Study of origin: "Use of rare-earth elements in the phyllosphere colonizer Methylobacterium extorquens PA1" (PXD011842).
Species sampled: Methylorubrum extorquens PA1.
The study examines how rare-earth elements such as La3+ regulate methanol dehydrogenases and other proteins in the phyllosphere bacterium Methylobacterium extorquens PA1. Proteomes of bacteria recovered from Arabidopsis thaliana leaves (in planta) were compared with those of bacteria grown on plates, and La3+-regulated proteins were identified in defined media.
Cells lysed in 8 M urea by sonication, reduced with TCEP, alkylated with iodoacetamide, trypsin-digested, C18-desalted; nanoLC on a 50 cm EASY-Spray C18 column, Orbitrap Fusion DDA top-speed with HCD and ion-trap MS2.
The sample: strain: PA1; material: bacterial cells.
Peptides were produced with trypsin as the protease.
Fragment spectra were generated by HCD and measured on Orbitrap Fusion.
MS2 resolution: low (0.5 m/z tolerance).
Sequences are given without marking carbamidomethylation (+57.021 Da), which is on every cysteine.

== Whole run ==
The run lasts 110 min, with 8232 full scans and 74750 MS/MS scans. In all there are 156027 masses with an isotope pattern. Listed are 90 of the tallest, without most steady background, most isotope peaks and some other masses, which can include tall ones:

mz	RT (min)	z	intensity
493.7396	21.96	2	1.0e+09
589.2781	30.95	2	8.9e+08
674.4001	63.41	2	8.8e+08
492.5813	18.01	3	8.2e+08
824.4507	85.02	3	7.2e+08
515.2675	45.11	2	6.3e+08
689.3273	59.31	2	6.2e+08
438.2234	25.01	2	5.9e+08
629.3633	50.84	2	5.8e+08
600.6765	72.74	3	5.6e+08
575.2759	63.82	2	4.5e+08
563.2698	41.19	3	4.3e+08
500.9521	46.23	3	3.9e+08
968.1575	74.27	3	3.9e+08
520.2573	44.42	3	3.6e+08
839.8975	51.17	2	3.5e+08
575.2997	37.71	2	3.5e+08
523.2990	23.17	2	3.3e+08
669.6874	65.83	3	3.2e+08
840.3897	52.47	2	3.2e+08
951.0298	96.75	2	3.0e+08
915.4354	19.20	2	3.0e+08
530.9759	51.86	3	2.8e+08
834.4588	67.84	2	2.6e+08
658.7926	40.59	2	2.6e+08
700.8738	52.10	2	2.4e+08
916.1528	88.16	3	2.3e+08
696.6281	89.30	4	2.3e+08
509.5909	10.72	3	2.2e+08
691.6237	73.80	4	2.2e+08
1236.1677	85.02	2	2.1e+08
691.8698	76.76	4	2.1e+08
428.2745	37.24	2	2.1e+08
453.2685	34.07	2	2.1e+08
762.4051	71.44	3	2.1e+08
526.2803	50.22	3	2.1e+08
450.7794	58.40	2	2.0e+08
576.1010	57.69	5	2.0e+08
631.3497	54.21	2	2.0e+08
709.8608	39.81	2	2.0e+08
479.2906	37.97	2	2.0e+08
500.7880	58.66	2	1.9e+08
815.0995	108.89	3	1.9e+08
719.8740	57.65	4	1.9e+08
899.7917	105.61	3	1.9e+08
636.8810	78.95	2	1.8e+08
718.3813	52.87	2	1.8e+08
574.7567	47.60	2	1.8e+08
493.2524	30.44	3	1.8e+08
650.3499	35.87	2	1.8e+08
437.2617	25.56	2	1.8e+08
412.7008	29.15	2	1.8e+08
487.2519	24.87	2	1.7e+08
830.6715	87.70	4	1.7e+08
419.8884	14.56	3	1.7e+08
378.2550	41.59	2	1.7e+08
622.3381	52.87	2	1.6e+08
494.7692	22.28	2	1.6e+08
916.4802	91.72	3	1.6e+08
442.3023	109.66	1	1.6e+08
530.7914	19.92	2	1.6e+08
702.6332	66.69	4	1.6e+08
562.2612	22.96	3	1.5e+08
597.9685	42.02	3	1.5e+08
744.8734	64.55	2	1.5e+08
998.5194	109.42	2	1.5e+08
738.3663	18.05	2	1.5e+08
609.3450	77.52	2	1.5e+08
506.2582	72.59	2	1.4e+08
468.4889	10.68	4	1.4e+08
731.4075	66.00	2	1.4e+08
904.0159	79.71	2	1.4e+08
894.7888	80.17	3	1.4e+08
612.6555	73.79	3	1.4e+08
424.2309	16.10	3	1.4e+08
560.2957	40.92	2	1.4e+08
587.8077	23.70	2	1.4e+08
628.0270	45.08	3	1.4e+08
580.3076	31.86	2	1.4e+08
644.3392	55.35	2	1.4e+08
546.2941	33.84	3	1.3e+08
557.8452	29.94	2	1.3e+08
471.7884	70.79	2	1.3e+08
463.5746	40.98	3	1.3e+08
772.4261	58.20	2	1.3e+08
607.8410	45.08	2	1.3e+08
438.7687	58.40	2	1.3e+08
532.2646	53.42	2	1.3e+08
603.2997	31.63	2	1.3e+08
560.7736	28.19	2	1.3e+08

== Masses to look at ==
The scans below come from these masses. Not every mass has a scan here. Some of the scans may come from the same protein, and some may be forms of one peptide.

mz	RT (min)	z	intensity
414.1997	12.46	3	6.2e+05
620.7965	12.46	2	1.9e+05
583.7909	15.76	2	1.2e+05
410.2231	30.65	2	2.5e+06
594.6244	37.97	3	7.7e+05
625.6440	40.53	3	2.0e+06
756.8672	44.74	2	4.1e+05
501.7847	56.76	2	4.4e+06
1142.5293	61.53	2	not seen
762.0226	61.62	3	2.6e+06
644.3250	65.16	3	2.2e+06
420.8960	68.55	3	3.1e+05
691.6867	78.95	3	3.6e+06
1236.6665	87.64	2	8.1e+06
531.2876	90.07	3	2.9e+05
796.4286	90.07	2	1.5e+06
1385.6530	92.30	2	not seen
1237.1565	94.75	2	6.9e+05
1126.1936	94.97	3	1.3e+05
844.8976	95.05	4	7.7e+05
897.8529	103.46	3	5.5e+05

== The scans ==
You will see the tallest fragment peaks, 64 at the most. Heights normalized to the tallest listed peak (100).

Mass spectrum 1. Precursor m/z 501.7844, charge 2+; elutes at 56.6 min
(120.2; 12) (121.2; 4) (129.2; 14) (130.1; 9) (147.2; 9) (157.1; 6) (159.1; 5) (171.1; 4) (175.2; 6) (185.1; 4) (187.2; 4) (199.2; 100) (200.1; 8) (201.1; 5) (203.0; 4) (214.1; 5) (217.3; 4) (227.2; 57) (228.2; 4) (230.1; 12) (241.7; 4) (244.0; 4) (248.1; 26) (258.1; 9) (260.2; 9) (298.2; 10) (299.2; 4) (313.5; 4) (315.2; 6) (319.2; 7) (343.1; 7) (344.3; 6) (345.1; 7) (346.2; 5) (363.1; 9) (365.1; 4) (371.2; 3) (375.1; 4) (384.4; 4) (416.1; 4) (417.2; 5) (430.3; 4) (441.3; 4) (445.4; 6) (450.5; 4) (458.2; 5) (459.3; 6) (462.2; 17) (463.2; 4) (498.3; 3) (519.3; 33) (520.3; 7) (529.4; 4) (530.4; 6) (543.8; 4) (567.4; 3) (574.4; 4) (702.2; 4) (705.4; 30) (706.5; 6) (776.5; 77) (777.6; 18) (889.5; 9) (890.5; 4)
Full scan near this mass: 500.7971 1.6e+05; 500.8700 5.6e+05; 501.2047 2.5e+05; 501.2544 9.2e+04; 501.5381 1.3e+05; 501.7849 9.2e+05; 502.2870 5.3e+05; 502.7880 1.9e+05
Best hit: LLAWGVDTK
Confidence in the match: 99%
Competing matches: none close
Protein: Oligopeptidase B (Mchl_0465, B7L0C3, Methylorubrum extorquens)
Matched peaks:
| m/z | ion |
|---|---|
| 129.2 | y_1-H2O |
| 147.2 | y_1 |
| 159.1 | Imm-W |
| 199.2 | a_2 |
| 227.2 | b_2 |
| 230.1 | y_2-H2O |
| 248.1 | y_2 |
| 260.2 | y_5^2+ |
| 298.2 | b_3 |
| 363.1 | y_3 |
| 462.2 | y_4 |
| 463.2 | y_4 M+1 |
| 519.3 | y_5 |
| 520.3 | y_5 M+1 |
| 705.4 | y_6 |
| 706.5 | y_6 M+1 |
| 776.5 | y_7 |
| 777.6 | y_7 M+1 |
| 889.5 | y_8 |
| 890.5 | y_8 M+1 |

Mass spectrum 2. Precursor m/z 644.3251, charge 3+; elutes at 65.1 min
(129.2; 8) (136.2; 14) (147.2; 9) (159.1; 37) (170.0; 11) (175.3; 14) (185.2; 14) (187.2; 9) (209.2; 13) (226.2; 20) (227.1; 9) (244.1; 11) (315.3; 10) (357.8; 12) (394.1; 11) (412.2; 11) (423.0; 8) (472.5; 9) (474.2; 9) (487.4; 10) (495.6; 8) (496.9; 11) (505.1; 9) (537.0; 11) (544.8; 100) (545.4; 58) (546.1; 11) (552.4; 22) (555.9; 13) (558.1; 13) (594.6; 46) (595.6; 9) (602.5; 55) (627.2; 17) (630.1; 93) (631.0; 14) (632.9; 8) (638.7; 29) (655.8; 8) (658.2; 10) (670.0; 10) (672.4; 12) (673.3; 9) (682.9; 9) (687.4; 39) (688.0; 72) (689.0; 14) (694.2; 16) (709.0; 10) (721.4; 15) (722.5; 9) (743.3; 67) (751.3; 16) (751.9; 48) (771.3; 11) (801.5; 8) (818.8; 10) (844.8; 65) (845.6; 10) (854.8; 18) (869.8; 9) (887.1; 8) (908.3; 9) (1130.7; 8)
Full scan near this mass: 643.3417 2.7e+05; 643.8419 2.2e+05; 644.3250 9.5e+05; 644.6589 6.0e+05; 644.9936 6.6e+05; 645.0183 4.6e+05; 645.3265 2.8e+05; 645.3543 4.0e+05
Best hit: ENWQDAVPYRPGVMIR
Confidence in the match: 99%
Competing matches: none close
Protein: Oligopeptidase B (Mchl_0465, B7L0C3, Methylorubrum extorquens)
Matched peaks:
| m/z | ion |
|---|---|
| 136.2 | Imm-Y |
| 159.1 | Imm-W |
| 175.3 | y_1 |
| 226.2 | b_2-H2O |
| 244.1 | b_2 |
| 412.2 | b_3-H2O |
| 544.8 | y_9^2+ |
| 552.4 | b_9^2+ |
| 594.6 | y_10^2+ |
| 630.1 | y_11^2+ |
| 670.0 | b_11-H2O^2+ |
| 672.4 | y_6 |
| 687.4 | y_12^2+ |
| 751.3 | y_13^2+ |
| 844.8 | y_14^2+ |

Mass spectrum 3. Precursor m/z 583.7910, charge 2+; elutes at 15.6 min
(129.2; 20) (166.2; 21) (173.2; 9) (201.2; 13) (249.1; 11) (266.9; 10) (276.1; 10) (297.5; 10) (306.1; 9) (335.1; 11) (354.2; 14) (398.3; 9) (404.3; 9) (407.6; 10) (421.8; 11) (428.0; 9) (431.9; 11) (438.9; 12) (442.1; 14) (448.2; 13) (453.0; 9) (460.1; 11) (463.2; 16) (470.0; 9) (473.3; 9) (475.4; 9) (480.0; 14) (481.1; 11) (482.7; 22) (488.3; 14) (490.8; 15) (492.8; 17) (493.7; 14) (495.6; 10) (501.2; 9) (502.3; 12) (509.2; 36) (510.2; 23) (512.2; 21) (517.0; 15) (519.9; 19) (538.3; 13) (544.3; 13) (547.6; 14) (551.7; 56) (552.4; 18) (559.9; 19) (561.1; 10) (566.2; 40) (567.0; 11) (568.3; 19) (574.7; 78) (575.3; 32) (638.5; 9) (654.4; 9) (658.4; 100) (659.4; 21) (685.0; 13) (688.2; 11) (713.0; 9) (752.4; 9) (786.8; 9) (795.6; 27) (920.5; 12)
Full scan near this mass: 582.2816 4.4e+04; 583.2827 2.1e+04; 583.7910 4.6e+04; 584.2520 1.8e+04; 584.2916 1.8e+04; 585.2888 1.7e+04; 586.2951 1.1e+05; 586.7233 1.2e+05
Best hit: EGGQHPLICR
Confidence in the match: 90%
Competing matches: none close
Protein: Oligopeptidase B (Mchl_0465, B7L0C3, Methylorubrum extorquens)
Matched peaks:
| m/z | ion |
|---|---|
| 335.1 | y_2 |
| 354.2 | b_4-H2O |
| 398.3 | y_6^2+ |
| 448.2 | y_3 |
| 490.8 | y_8^2+ |
| 509.2 | b_5 |
| 544.3 | y_4-NH3 |
| 574.7 | precursor-H2O^2+ |
| 658.4 | y_5 |
| 659.4 | y_5 M+1 |
| 795.6 | y_6 |

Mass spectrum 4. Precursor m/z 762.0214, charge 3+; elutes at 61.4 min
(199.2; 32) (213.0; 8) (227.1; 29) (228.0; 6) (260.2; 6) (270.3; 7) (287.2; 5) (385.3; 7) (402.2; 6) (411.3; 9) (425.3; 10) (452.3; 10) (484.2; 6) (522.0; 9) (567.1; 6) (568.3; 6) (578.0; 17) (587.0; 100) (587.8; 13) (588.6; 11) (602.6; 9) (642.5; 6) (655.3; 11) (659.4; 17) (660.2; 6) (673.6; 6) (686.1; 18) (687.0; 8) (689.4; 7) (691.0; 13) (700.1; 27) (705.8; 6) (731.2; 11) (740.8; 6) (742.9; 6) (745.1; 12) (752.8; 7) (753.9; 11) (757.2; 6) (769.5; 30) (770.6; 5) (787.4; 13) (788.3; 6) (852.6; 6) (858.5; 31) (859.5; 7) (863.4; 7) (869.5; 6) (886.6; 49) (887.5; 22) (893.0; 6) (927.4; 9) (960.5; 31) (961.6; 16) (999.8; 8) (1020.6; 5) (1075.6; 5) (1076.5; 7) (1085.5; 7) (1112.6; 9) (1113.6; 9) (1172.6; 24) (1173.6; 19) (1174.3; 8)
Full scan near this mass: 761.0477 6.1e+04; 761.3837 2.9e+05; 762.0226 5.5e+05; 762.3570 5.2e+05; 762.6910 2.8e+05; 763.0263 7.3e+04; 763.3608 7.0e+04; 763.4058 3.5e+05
Best hit: IREDDASVPEPDGPFAYYSR
Confidence in the match: 99%
Competing matches: none close
Protein: Oligopeptidase B (Mchl_0465, B7L0C3, Methylorubrum extorquens)
Matched peaks:
| m/z | ion |
|---|---|
| 270.3 | b_2 |
| 425.3 | y_3 |
| 452.3 | y_7^2+ |
| 578.0 | y_10-H2O^2+ |
| 587.0 | y_10^2+ |
| 659.4 | y_5 |
| 660.2 | y_5 M+1 |
| 691.0 | y_12-H2O^2+ |
| 700.1 | y_12^2+ |
| 769.5 | b_7-H2O |
| 770.6 | b_7-H2O M+1 |
| 787.4 | b_7 |
| 858.5 | a_8 |
| 869.5 | b_8-NH3 |
| 960.5 | y_8 |
| 961.6 | y_8 M+1 |
| 1075.6 | y_9 |
| 1112.6 | b_10 |
| 1172.6 | y_10 |
| 1173.6 | y_10 M+1 |

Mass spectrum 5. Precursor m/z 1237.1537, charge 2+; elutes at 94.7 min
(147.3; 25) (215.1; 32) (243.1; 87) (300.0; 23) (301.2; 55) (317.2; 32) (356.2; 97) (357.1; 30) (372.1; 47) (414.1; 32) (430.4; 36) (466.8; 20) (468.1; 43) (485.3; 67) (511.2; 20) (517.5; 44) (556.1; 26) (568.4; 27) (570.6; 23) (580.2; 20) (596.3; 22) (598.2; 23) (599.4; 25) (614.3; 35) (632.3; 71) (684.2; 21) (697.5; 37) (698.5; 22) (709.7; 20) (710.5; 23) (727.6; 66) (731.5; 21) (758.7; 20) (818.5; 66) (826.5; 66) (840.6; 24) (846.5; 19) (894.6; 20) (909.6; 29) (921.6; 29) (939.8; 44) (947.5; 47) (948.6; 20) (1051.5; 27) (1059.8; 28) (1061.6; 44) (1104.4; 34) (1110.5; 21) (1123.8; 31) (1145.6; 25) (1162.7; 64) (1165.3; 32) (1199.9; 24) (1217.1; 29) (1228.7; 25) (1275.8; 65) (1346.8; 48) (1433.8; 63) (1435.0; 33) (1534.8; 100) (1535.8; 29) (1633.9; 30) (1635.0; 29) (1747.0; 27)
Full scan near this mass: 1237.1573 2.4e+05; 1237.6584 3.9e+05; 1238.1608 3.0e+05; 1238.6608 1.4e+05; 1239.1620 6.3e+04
Best hit: IEIAN(+0.98)GQIVTSAITNESVDSLGLK
Confidence in the match: 80%
Competing matches: IEIANGQ(+0.98)IVTSAITNESVDSLGLK (15%)
Protein: Molybdenum-pterin binding protein (BK022_02845, A0A1S1PBG1, Methylorubrum extorquens)
Matched peaks (best match):
| m/z | ion |
|---|---|
| 147.3 | y_1 |
| 215.1 | a_2 |
| 243.1 | b_2 |
| 317.2 | y_3 |
| 356.2 | b_3 |
| 357.1 | b_3 M+1 |
| 430.4 | y_4 |
| 517.5 | y_5 |
| 599.4 | b_6 |
| 632.3 | y_6 |
| 710.5 | b_7-NH3 |
| 727.6 | b_7 |
| 731.5 | y_7 |
| 818.5 | y_8 |
| 840.6 | b_8 |
| 921.6 | b_9-H2O |
| 939.8 | b_9 |
| 947.5 | y_9 |
| 948.6 | y_9 M+1 |
| 1059.8 | y_21^2+ |
| 1061.6 | y_10 |
| 1145.6 | y_11-NH3 |
| 1162.7 | y_11 |
| 1275.8 | y_12 |
| 1346.8 | y_13 |
| 1433.8 | y_14 |
| 1435.0 | y_14 M+1 |
| 1534.8 | y_15 |
| 1535.8 | y_15 M+1 |
| 1633.9 | y_16 |
| 1635.0 | y_16 M+1 |
| 1747.0 | y_17 |

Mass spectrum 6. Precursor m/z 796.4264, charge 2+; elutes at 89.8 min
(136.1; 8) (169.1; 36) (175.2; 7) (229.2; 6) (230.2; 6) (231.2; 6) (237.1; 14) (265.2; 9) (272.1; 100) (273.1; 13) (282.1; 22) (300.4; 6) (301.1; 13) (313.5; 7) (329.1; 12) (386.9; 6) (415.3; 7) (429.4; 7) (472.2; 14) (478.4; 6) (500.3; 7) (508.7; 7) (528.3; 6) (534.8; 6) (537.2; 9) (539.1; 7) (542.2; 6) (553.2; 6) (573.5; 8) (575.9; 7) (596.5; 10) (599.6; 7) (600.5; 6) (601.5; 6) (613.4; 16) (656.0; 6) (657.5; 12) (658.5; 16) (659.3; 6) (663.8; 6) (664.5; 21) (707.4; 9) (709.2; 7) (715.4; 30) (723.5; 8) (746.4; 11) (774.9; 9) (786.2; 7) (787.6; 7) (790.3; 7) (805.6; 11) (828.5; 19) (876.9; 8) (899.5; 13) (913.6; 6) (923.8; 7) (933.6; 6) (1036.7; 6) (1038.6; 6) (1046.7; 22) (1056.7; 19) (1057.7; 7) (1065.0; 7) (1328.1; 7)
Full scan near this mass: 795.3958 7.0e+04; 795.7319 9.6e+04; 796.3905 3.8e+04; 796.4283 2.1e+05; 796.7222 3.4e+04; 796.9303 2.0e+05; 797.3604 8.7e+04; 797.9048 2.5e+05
Best hit: TYPAIFALGGLTDPR
Confidence in the match: 99%
Competing matches: none close
Protein: Oligopeptidase B (Mchl_0465, B7L0C3, Methylorubrum extorquens)
Matched peaks:
| m/z | ion |
|---|---|
| 136.1 | Imm-Y |
| 175.2 | y_1 |
| 237.1 | a_2 |
| 265.2 | b_2 |
| 272.1 | y_2 |
| 415.3 | b_4-H2O |
| 528.3 | b_5-H2O |
| 658.5 | y_6 |
| 659.3 | y_6 M+1 |
| 664.5 | y_13^2+ |
| 715.4 | y_7 |
| 746.4 | b_7-H2O |
| 787.6 | precursor-H2O^2+ |
| 828.5 | y_8 |
| 899.5 | y_9 |
| 1046.7 | y_10 |

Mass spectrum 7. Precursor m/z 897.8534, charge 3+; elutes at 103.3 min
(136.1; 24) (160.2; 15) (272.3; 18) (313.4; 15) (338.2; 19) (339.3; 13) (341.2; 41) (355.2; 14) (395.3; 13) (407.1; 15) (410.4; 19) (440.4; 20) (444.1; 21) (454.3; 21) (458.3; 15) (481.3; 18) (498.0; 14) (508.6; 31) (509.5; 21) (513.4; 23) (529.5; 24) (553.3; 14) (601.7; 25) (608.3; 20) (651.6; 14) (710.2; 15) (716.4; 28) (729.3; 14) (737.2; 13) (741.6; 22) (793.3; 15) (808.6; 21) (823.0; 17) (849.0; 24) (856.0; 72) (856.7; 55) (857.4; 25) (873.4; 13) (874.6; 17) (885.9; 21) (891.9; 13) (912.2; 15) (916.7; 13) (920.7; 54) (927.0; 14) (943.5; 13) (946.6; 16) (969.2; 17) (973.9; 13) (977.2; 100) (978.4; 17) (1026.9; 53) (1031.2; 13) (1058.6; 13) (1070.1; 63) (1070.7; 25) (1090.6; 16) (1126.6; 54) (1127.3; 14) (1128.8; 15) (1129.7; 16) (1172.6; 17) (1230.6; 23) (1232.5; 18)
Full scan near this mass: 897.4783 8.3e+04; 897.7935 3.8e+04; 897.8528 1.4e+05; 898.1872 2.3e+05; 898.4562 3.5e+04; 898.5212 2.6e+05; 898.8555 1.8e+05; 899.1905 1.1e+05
Best hit: VALGVLSVLEPAQLATAIATGDKGAVAR
Confidence in the match: 99%
Competing matches: none close
Protein: Holliday junction branch migration complex subunit RuvA (ruvA, A9W1B3, Methylorubrum extorquens)
Matched peaks:
| m/z | ion |
|---|---|
| 341.2 | b_4 |
| 440.4 | b_5 |
| 553.3 | b_6 |
| 651.6 | y_14^2+ |
| 716.4 | y_7 |
| 808.6 | b_17-H2O^2+ |
| 856.0 | y_18^2+ |
| 857.4 | y_9-NH3 |
| 874.6 | y_9 |
| 891.9 | precursor-H2O^3+ |
| 920.7 | y_19^2+ |
| 977.2 | y_20^2+ |
| 1026.9 | y_21^2+ |
| 1058.6 | y_11 |
| 1070.1 | y_22^2+ |
| 1126.6 | y_23^2+ |
| 1129.7 | y_12 |
| 1230.6 | y_13 |

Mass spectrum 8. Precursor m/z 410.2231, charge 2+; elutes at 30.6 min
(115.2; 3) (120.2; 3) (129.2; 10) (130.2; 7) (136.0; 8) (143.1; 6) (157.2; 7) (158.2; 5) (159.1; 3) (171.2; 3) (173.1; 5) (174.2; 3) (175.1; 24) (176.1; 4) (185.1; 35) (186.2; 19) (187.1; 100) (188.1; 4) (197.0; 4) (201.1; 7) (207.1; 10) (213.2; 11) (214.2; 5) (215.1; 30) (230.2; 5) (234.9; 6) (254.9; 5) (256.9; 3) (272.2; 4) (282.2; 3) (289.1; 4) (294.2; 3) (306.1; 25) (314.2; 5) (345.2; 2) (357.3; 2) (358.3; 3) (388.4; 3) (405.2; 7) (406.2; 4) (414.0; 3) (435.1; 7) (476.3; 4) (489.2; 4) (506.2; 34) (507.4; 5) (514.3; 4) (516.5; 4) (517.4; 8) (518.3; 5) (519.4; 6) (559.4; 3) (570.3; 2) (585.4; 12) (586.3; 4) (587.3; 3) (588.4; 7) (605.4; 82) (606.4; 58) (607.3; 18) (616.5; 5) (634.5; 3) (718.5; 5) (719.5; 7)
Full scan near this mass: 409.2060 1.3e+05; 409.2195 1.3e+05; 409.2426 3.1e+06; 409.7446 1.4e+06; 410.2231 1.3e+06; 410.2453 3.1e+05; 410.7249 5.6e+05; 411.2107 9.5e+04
Best hit: TLVAEMR
Confidence in the match: 98%
Competing matches: none close
Protein: Oligopeptidase B (Mchl_0465, B7L0C3, Methylorubrum extorquens)
Matched peaks:
| m/z | ion |
|---|---|
| 175.1 | y_1 |
| 187.1 | a_2 |
| 197.0 | b_2-H2O |
| 215.1 | b_2 |
| 289.1 | y_2-NH3 |
| 306.1 | y_2 |
| 314.2 | b_3 |
| 357.3 | a_4 |
| 435.1 | y_3 |
| 489.2 | y_4-NH3 |
| 506.2 | y_4 |
| 507.4 | y_4 M+1 |
| 514.3 | b_5 |
| 605.4 | y_5 |
| 718.5 | y_6 |

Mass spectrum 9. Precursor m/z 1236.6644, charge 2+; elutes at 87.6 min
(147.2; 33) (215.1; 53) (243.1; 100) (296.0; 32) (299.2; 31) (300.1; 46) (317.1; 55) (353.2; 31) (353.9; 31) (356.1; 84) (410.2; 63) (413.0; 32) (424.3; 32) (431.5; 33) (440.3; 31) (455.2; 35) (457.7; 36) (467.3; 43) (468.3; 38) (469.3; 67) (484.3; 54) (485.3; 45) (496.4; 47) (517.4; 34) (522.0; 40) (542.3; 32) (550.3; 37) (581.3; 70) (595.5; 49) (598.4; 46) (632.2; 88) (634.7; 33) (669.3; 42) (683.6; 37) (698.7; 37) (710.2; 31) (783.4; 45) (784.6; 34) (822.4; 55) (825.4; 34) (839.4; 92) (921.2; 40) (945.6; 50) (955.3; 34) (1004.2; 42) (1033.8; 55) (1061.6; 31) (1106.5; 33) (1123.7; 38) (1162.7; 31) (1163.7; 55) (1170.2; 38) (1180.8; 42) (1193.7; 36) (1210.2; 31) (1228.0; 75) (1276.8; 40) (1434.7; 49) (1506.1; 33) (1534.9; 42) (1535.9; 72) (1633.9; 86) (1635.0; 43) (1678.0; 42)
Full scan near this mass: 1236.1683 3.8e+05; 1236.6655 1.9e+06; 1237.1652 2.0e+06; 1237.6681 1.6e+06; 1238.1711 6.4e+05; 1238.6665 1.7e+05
Best hit: IEIANGQIVTSAITNESVDSLGLK
Confidence in the match: 90%
Competing matches: none close
Protein: Molybdenum-pterin binding protein (BK022_02845, A0A1S1PBG1, Methylorubrum extorquens)
Matched peaks:
| m/z | ion |
|---|---|
| 147.2 | y_1 |
| 215.1 | a_2 |
| 243.1 | b_2 |
| 299.2 | y_3-H2O |
| 317.1 | y_3 |
| 356.1 | b_3 |
| 517.4 | y_5 |
| 598.4 | b_6 |
| 632.2 | y_6 |
| 839.4 | b_8 |
| 1061.6 | y_10 |
| 1162.7 | y_11 |
| 1534.9 | y_15 |
| 1633.9 | y_16 |
| 1635.0 | y_16 M+1 |

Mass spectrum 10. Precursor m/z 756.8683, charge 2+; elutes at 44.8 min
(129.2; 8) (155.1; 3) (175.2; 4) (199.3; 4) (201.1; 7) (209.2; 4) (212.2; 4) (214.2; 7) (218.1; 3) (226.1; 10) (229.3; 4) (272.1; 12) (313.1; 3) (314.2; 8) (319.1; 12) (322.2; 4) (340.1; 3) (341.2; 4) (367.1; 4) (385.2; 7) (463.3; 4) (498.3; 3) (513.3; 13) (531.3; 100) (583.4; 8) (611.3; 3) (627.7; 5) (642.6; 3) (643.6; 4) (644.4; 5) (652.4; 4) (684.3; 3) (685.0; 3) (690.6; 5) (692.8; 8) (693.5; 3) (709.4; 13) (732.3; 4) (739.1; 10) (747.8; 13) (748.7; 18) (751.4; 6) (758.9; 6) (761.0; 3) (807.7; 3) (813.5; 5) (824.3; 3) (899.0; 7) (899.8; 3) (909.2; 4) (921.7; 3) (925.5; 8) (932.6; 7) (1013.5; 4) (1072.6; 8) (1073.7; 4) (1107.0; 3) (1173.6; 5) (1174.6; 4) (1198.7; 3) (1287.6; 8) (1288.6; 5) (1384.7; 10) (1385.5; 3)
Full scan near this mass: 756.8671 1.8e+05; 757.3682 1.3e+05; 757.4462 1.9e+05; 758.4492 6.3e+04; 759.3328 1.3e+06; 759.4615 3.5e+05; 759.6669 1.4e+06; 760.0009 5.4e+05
Best hit: KPNTFTDFVACGR
Confidence in the match: 99%
Competing matches: none close
Protein: Oligopeptidase B (Mchl_0465, B7L0C3, Methylorubrum extorquens)
Matched peaks:
| m/z | ion |
|---|---|
| 175.2 | y_1 |
| 209.2 | b_2-NH3 |
| 214.2 | y_2-H2O |
| 226.1 | b_2 |
| 322.2 | b_3-H2O |
| 644.4 | y_11^2+ |
| 692.8 | y_12^2+ |
| 709.4 | y_6 |
| 747.8 | precursor-H2O^2+ |
| 748.7 | precursor-NH3^2+ |
| 824.3 | y_7 |
| 925.5 | y_8 |
| 1072.6 | y_9 |
| 1073.7 | y_9 M+1 |
| 1173.6 | y_10 |
| 1174.6 | y_10 M+1 |
| 1287.6 | y_11 |
| 1288.6 | y_11 M+1 |
| 1384.7 | y_12 |
| 1385.5 | y_12 M+1 |

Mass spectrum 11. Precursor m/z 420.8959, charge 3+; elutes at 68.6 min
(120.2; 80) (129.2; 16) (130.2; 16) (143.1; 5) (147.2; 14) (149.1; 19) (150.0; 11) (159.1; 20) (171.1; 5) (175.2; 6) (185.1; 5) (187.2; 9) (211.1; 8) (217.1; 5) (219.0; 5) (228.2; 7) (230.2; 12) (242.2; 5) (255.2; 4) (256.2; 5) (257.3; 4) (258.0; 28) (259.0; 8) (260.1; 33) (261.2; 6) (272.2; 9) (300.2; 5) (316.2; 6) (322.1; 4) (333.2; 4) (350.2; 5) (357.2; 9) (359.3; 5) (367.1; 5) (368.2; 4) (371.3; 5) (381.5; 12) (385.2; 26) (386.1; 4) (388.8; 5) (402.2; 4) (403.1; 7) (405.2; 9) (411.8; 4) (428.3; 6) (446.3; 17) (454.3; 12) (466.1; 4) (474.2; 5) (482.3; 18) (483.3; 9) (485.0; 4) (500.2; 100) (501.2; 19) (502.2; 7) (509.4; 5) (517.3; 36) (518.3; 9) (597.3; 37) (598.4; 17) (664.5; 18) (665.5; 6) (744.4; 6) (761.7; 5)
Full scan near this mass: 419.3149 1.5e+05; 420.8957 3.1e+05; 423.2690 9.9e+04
Best hit: RVEDPFAWLK
Confidence in the match: 99%
Competing matches: none close
Protein: Oligopeptidase B (Mchl_0465, B7L0C3, Methylorubrum extorquens)
Matched peaks:
| m/z | ion |
|---|---|
| 120.2 | Imm-F |
| 147.2 | y_1 |
| 159.1 | Imm-W |
| 228.2 | a_2 |
| 242.2 | y_2-H2O |
| 256.2 | b_2 |
| 260.1 | y_2 |
| 357.2 | a_3 |
| 381.5 | y_6^2+ |
| 385.2 | b_3 |
| 386.1 | b_3 M+1 |
| 446.3 | y_3 |
| 482.3 | b_4-H2O |
| 500.2 | b_4 |
| 517.3 | y_4 |
| 518.3 | y_4 M+1 |
| 597.3 | b_5 |
| 598.4 | b_5 M+1 |
| 664.5 | y_5 |
| 665.5 | y_5 M+1 |
| 744.4 | b_6 |

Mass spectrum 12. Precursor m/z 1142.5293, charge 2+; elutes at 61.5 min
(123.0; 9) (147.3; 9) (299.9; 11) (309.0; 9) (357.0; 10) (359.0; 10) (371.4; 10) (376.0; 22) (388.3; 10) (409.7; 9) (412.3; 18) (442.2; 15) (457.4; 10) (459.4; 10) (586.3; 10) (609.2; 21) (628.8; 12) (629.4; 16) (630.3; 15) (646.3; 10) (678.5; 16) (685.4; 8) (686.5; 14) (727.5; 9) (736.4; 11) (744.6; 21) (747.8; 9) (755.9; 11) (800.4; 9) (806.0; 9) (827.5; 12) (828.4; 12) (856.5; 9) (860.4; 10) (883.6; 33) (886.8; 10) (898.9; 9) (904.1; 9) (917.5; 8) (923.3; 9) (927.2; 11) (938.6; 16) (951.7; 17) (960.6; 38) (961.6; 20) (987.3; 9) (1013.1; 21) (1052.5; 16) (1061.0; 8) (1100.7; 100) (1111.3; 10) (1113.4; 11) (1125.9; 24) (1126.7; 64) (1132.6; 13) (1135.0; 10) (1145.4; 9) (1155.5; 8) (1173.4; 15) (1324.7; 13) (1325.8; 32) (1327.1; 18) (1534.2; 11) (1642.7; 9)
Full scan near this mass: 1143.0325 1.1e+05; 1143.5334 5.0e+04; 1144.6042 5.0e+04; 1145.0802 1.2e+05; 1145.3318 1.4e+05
Best hit: IREDDASVPEPDGPFAYYSR
Confidence in the match: 90%
Competing matches: none close
Protein: Oligopeptidase B (Mchl_0465, B7L0C3, Methylorubrum extorquens)
Matched peaks:
| m/z | ion |
|---|---|
| 371.4 | a_3 |
| 629.4 | b_5 |
| 960.6 | y_8 |
| 961.6 | y_8 M+1 |
| 1155.5 | y_10-NH3 |
| 1324.7 | b_12 |

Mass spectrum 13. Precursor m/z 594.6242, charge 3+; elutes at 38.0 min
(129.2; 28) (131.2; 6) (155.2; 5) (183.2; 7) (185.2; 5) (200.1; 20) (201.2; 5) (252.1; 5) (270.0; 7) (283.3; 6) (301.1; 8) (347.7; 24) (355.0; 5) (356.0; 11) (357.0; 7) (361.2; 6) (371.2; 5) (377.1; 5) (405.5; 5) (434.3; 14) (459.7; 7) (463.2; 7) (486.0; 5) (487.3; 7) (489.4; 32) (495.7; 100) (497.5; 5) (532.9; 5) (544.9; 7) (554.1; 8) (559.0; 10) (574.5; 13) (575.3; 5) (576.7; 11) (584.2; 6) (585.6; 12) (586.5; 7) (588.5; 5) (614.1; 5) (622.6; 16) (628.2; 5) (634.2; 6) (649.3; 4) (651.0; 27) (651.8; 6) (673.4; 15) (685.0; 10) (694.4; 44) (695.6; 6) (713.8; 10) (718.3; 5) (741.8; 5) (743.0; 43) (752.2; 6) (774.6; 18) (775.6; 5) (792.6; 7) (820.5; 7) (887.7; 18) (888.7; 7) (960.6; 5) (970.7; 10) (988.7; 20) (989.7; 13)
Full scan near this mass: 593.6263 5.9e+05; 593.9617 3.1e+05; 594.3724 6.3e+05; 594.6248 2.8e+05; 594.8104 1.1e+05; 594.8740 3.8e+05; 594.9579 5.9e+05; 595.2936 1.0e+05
Best hit: (-17.03)-QSVPSGHEPADYVTRR
Confidence in the match: 99%
Competing matches: none close
Protein: Oligopeptidase B (Mchl_0465, B7L0C3, Methylorubrum extorquens)
Matched peaks:
| m/z | ion |
|---|---|
| 347.7 | y_5^2+ |
| 434.3 | y_11^3+ |
| 487.3 | b_10^2+ |
| 489.4 | y_8^2+ |
| 495.7 | y_13^3+ |
| 554.1 | y_9^2+ |
| 622.6 | y_10^2+ |
| 651.0 | y_11^2+ |
| 694.4 | y_5 |
| 743.0 | y_13^2+ |

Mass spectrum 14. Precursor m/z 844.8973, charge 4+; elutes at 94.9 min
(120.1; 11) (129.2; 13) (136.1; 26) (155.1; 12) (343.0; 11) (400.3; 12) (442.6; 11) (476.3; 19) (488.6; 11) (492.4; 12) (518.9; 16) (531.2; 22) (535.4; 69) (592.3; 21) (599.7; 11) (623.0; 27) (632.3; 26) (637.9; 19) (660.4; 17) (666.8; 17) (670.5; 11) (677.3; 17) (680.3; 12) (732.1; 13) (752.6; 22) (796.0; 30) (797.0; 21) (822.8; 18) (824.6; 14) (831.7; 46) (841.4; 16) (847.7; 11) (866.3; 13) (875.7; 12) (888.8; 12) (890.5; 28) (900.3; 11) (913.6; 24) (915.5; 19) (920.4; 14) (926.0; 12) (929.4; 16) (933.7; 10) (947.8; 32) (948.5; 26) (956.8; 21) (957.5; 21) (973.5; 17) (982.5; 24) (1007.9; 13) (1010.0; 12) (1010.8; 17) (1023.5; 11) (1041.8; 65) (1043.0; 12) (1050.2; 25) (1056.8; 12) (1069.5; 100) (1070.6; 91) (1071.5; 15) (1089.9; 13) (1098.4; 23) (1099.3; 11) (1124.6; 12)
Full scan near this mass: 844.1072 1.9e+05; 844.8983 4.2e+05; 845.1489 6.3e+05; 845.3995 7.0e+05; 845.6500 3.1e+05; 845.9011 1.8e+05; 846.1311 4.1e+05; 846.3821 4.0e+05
Best hit: DMKGEEHTVSFAEEAYSLGLLPGYEFETAR
Confidence in the match: 99%
Competing matches: none close
Protein: Oligopeptidase B (Mchl_0465, B7L0C3, Methylorubrum extorquens)
Matched peaks:
| m/z | ion |
|---|---|
| 120.1 | Imm-F |
| 136.1 | Imm-Y |
| 476.3 | y_4 |
| 535.4 | y_9^2+ |
| 666.8 | b_12^2+ |
| 752.6 | y_6 |
| 796.0 | b_14^2+ |
| 831.7 | b_15^2+ |
| 915.5 | y_7 |
| 947.8 | b_17-H2O^2+ |
| 956.8 | b_17^2+ |
| 1041.8 | b_19^2+ |
| 1069.5 | y_9 |
| 1098.4 | b_20^2+ |

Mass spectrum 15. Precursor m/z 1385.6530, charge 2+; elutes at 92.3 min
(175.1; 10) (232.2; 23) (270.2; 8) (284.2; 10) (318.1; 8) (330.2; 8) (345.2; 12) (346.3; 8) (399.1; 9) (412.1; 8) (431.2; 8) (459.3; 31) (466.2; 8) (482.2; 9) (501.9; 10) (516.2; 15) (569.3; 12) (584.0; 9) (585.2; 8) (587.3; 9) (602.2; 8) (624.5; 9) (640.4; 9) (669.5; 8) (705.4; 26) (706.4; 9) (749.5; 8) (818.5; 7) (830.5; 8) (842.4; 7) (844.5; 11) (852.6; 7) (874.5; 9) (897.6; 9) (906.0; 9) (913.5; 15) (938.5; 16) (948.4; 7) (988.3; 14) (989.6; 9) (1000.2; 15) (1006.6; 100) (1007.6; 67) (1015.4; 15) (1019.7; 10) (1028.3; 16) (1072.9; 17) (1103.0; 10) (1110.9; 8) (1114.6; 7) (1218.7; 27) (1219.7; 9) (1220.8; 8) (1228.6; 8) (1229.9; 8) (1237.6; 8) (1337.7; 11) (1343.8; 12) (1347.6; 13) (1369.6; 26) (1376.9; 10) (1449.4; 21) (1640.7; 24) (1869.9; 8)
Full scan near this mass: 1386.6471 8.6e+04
Best hit: LGTDQ(+0.98)AQDTTVYEEPDPGFFVNIGR
Confidence in the match: 90%
Competing matches: none close
Protein: Oligopeptidase B (Mchl_0465, B7L0C3, Methylorubrum extorquens)
Matched peaks:
| m/z | ion |
|---|---|
| 175.1 | y_1 |
| 232.2 | y_2 |
| 345.2 | y_3 |
| 459.3 | y_4 |
| 516.2 | b_5 |
| 569.3 | b_6-H2O |
| 587.3 | b_6 |
| 705.4 | y_6 |
| 706.4 | y_6 M+1 |
| 830.5 | b_8 |
| 852.6 | y_7 |
| 913.5 | b_9-H2O |
| 989.6 | y_9-NH3 |
| 1006.6 | y_9 |
| 1007.6 | y_9 M+1 |
| 1015.4 | b_10-NH3 |
| 1114.6 | b_11-NH3 |
| 1218.7 | y_11 |
| 1219.7 | y_11 M+1 |
| 1347.6 | y_12 |
| 1376.9 | precursor-H2O^2+ |

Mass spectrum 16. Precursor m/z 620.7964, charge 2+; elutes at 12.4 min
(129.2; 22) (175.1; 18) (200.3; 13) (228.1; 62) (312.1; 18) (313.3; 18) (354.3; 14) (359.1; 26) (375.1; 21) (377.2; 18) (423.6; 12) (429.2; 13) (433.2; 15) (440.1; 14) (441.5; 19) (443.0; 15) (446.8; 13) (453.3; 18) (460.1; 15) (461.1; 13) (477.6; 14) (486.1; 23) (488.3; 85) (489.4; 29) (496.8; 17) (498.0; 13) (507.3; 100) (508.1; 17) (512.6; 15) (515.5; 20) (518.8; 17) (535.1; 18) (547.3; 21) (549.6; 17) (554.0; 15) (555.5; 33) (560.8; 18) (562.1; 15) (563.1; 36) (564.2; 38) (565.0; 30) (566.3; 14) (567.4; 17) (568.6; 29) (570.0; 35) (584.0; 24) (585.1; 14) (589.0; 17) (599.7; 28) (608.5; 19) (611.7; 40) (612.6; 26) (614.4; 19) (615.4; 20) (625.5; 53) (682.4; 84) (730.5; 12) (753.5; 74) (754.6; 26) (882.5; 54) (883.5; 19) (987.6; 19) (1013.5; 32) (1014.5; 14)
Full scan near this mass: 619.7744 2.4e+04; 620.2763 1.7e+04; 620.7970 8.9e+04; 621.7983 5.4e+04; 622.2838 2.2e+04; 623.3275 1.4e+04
Best hit: INMEAGHGGAAGR
Confidence in the match: 99%
Competing matches: none close
Protein: Oligopeptidase B (Mchl_0465, B7L0C3, Methylorubrum extorquens)
Matched peaks:
| m/z | ion |
|---|---|
| 175.1 | y_1 |
| 200.3 | a_2 |
| 228.1 | b_2 |
| 313.3 | y_7^2+ |
| 359.1 | b_3 |
| 488.3 | y_6 or b_4 |
| 507.3 | y_11^2+ |
| 564.2 | y_12^2+ |
| 611.7 | precursor-H2O^2+ |
| 625.5 | y_7 |
| 682.4 | y_8 |
| 753.5 | y_9 |
| 754.6 | y_9 M+1 |
| 882.5 | y_10 |
| 883.5 | y_10 M+1 |
| 1013.5 | y_11 |
| 1014.5 | y_11 M+1 |

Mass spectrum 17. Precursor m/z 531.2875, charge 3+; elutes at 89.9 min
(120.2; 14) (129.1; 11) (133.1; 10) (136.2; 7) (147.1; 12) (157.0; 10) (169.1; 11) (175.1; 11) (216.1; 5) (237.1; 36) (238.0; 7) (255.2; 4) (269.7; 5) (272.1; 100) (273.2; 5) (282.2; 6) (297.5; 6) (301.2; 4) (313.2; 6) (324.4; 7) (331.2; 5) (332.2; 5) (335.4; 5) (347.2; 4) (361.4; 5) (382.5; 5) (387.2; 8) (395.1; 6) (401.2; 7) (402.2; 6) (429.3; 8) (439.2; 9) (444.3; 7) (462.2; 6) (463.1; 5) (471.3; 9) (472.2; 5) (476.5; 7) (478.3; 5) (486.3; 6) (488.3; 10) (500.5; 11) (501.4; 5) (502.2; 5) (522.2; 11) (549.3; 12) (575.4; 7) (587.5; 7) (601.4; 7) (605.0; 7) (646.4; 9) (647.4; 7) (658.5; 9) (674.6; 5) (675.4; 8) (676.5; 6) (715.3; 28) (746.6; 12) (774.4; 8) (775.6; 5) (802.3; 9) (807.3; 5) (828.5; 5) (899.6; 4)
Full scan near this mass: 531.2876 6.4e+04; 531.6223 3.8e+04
The same neutral mass as scan 6, in a different charge state and at about the same time. Shared peaks include scan 6's y_1, y_2, y_7, y_8 and y_9.
Best hit: TYPAIFALGGLTDPR
Confidence in the match: 99%
Competing matches: none close
Protein: Oligopeptidase B (Mchl_0465, B7L0C3, Methylorubrum extorquens)
Matched peaks:
| m/z | ion |
|---|---|
| 120.2 | Imm-F |
| 133.1 | b_2^2+ |
| 136.2 | Imm-Y |
| 157.0 | y_1-H2O |
| 175.1 | y_1 |
| 237.1 | a_2 |
| 272.1 | y_2 |
| 387.2 | y_3 |
| 439.2 | b_8^2+ |
| 471.3 | y_4-NH3 |
| 488.3 | y_4 |
| 601.4 | y_5 |
| 675.4 | b_6-H2O |
| 715.3 | y_7 |
| 828.5 | y_8 |
| 899.6 | y_9 |

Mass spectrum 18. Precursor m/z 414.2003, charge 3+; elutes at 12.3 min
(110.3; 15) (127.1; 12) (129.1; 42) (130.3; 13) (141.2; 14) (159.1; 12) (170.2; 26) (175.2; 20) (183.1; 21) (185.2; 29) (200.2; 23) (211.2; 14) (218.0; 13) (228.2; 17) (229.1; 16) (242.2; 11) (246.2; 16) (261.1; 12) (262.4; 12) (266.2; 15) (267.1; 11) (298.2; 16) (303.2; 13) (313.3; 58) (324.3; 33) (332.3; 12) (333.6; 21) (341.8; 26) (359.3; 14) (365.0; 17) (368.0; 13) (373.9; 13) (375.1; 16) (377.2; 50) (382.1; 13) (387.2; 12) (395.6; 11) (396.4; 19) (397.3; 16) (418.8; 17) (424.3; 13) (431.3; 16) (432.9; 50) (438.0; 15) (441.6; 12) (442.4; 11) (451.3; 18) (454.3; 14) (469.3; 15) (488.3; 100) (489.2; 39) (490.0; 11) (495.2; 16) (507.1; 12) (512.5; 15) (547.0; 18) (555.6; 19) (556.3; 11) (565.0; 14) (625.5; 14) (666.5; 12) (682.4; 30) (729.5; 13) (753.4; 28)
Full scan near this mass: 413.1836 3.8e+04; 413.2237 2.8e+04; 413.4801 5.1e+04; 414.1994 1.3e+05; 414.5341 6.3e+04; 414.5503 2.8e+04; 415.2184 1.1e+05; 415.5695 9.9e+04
The same neutral mass as scan 16, in a different charge state and at about the same time. The peaks in common include that scan's b_2, y_1, y_7, y_7^2+ and y_8.
Best hit: INMEAGHGGAAGR
Confidence in the match: 99%
Competing matches: none close
Protein: Oligopeptidase B (Mchl_0465, B7L0C3, Methylorubrum extorquens)
Matched peaks:
| m/z | ion |
|---|---|
| 110.3 | Imm-H |
| 175.2 | y_1 |
| 200.2 | a_2 |
| 211.2 | b_2-NH3 |
| 228.2 | b_2 |
| 303.2 | y_3 |
| 313.3 | y_7^2+ |
| 341.8 | y_8^2+ |
| 377.2 | y_9^2+ or b_7^2+ |
| 431.3 | y_5 |
| 432.9 | y_10-H2O^2+ |
| 488.3 | y_6 or b_4 |
| 625.5 | y_7 |
| 682.4 | y_8 |
| 753.4 | y_9 or b_7 |

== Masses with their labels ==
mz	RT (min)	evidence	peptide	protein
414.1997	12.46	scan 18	INMEAGHGGAAGR	Oligopeptidase B (B7L0C3)
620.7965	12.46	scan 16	INMEAGHGGAAGR	Oligopeptidase B (B7L0C3)
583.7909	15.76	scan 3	EGGQHPLICR	Oligopeptidase B (B7L0C3)
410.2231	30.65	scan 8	TLVAEMR	Oligopeptidase B (B7L0C3)
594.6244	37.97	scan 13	(-17.03)-QSVPSGHEPADYVTRR	Oligopeptidase B (B7L0C3)
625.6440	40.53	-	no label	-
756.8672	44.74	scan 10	KPNTFTDFVACGR	Oligopeptidase B (B7L0C3)
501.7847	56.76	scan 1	LLAWGVDTK	Oligopeptidase B (B7L0C3)
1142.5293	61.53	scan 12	IREDDASVPEPDGPFAYYSR	Oligopeptidase B (B7L0C3)
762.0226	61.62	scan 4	IREDDASVPEPDGPFAYYSR	Oligopeptidase B (B7L0C3)
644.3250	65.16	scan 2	ENWQDAVPYRPGVMIR	Oligopeptidase B (B7L0C3)
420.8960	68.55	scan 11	RVEDPFAWLK	Oligopeptidase B (B7L0C3)
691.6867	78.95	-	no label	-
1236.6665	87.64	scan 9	IEIANGQIVTSAITNESVDSLGLK	Molybdenum-pterin binding protein (A0A1S1PBG1)
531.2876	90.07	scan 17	TYPAIFALGGLTDPR	Oligopeptidase B (B7L0C3)
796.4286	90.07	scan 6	TYPAIFALGGLTDPR	Oligopeptidase B (B7L0C3)
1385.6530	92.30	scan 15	LGTDQ(+0.98)AQDTTVYEEPDPGFFVNIGR	Oligopeptidase B (B7L0C3)
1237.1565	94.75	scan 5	IEIAN(+0.98)GQIVTSAITNESVDSLGLK (site uncertain)	Molybdenum-pterin binding protein (A0A1S1PBG1)
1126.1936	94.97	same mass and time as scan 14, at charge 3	DMKGEEHTVSFAEEAYSLGLLPGYEFETAR	Oligopeptidase B (B7L0C3)
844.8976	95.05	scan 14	DMKGEEHTVSFAEEAYSLGLLPGYEFETAR	Oligopeptidase B (B7L0C3)
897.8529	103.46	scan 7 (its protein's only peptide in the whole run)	VALGVLSVLEPAQLATAIATGDKGAVAR	ruvA (rests on one peptide)

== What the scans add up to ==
- Scans 1, 2, 3, 4, 6, 8, 10, 11, 12, 13, 14, 15, 16, 17 and 18: 12 peptides of Oligopeptidase B (Mchl_0465, B7L0C3, Methylorubrum extorquens). These scans cover residues 30-39, 81-87, 90-109, 112-121, 169-177, 234-258, 335-350, 375-404, 434-449, 532-544, 637-651 and 678-690 of its 715 residues.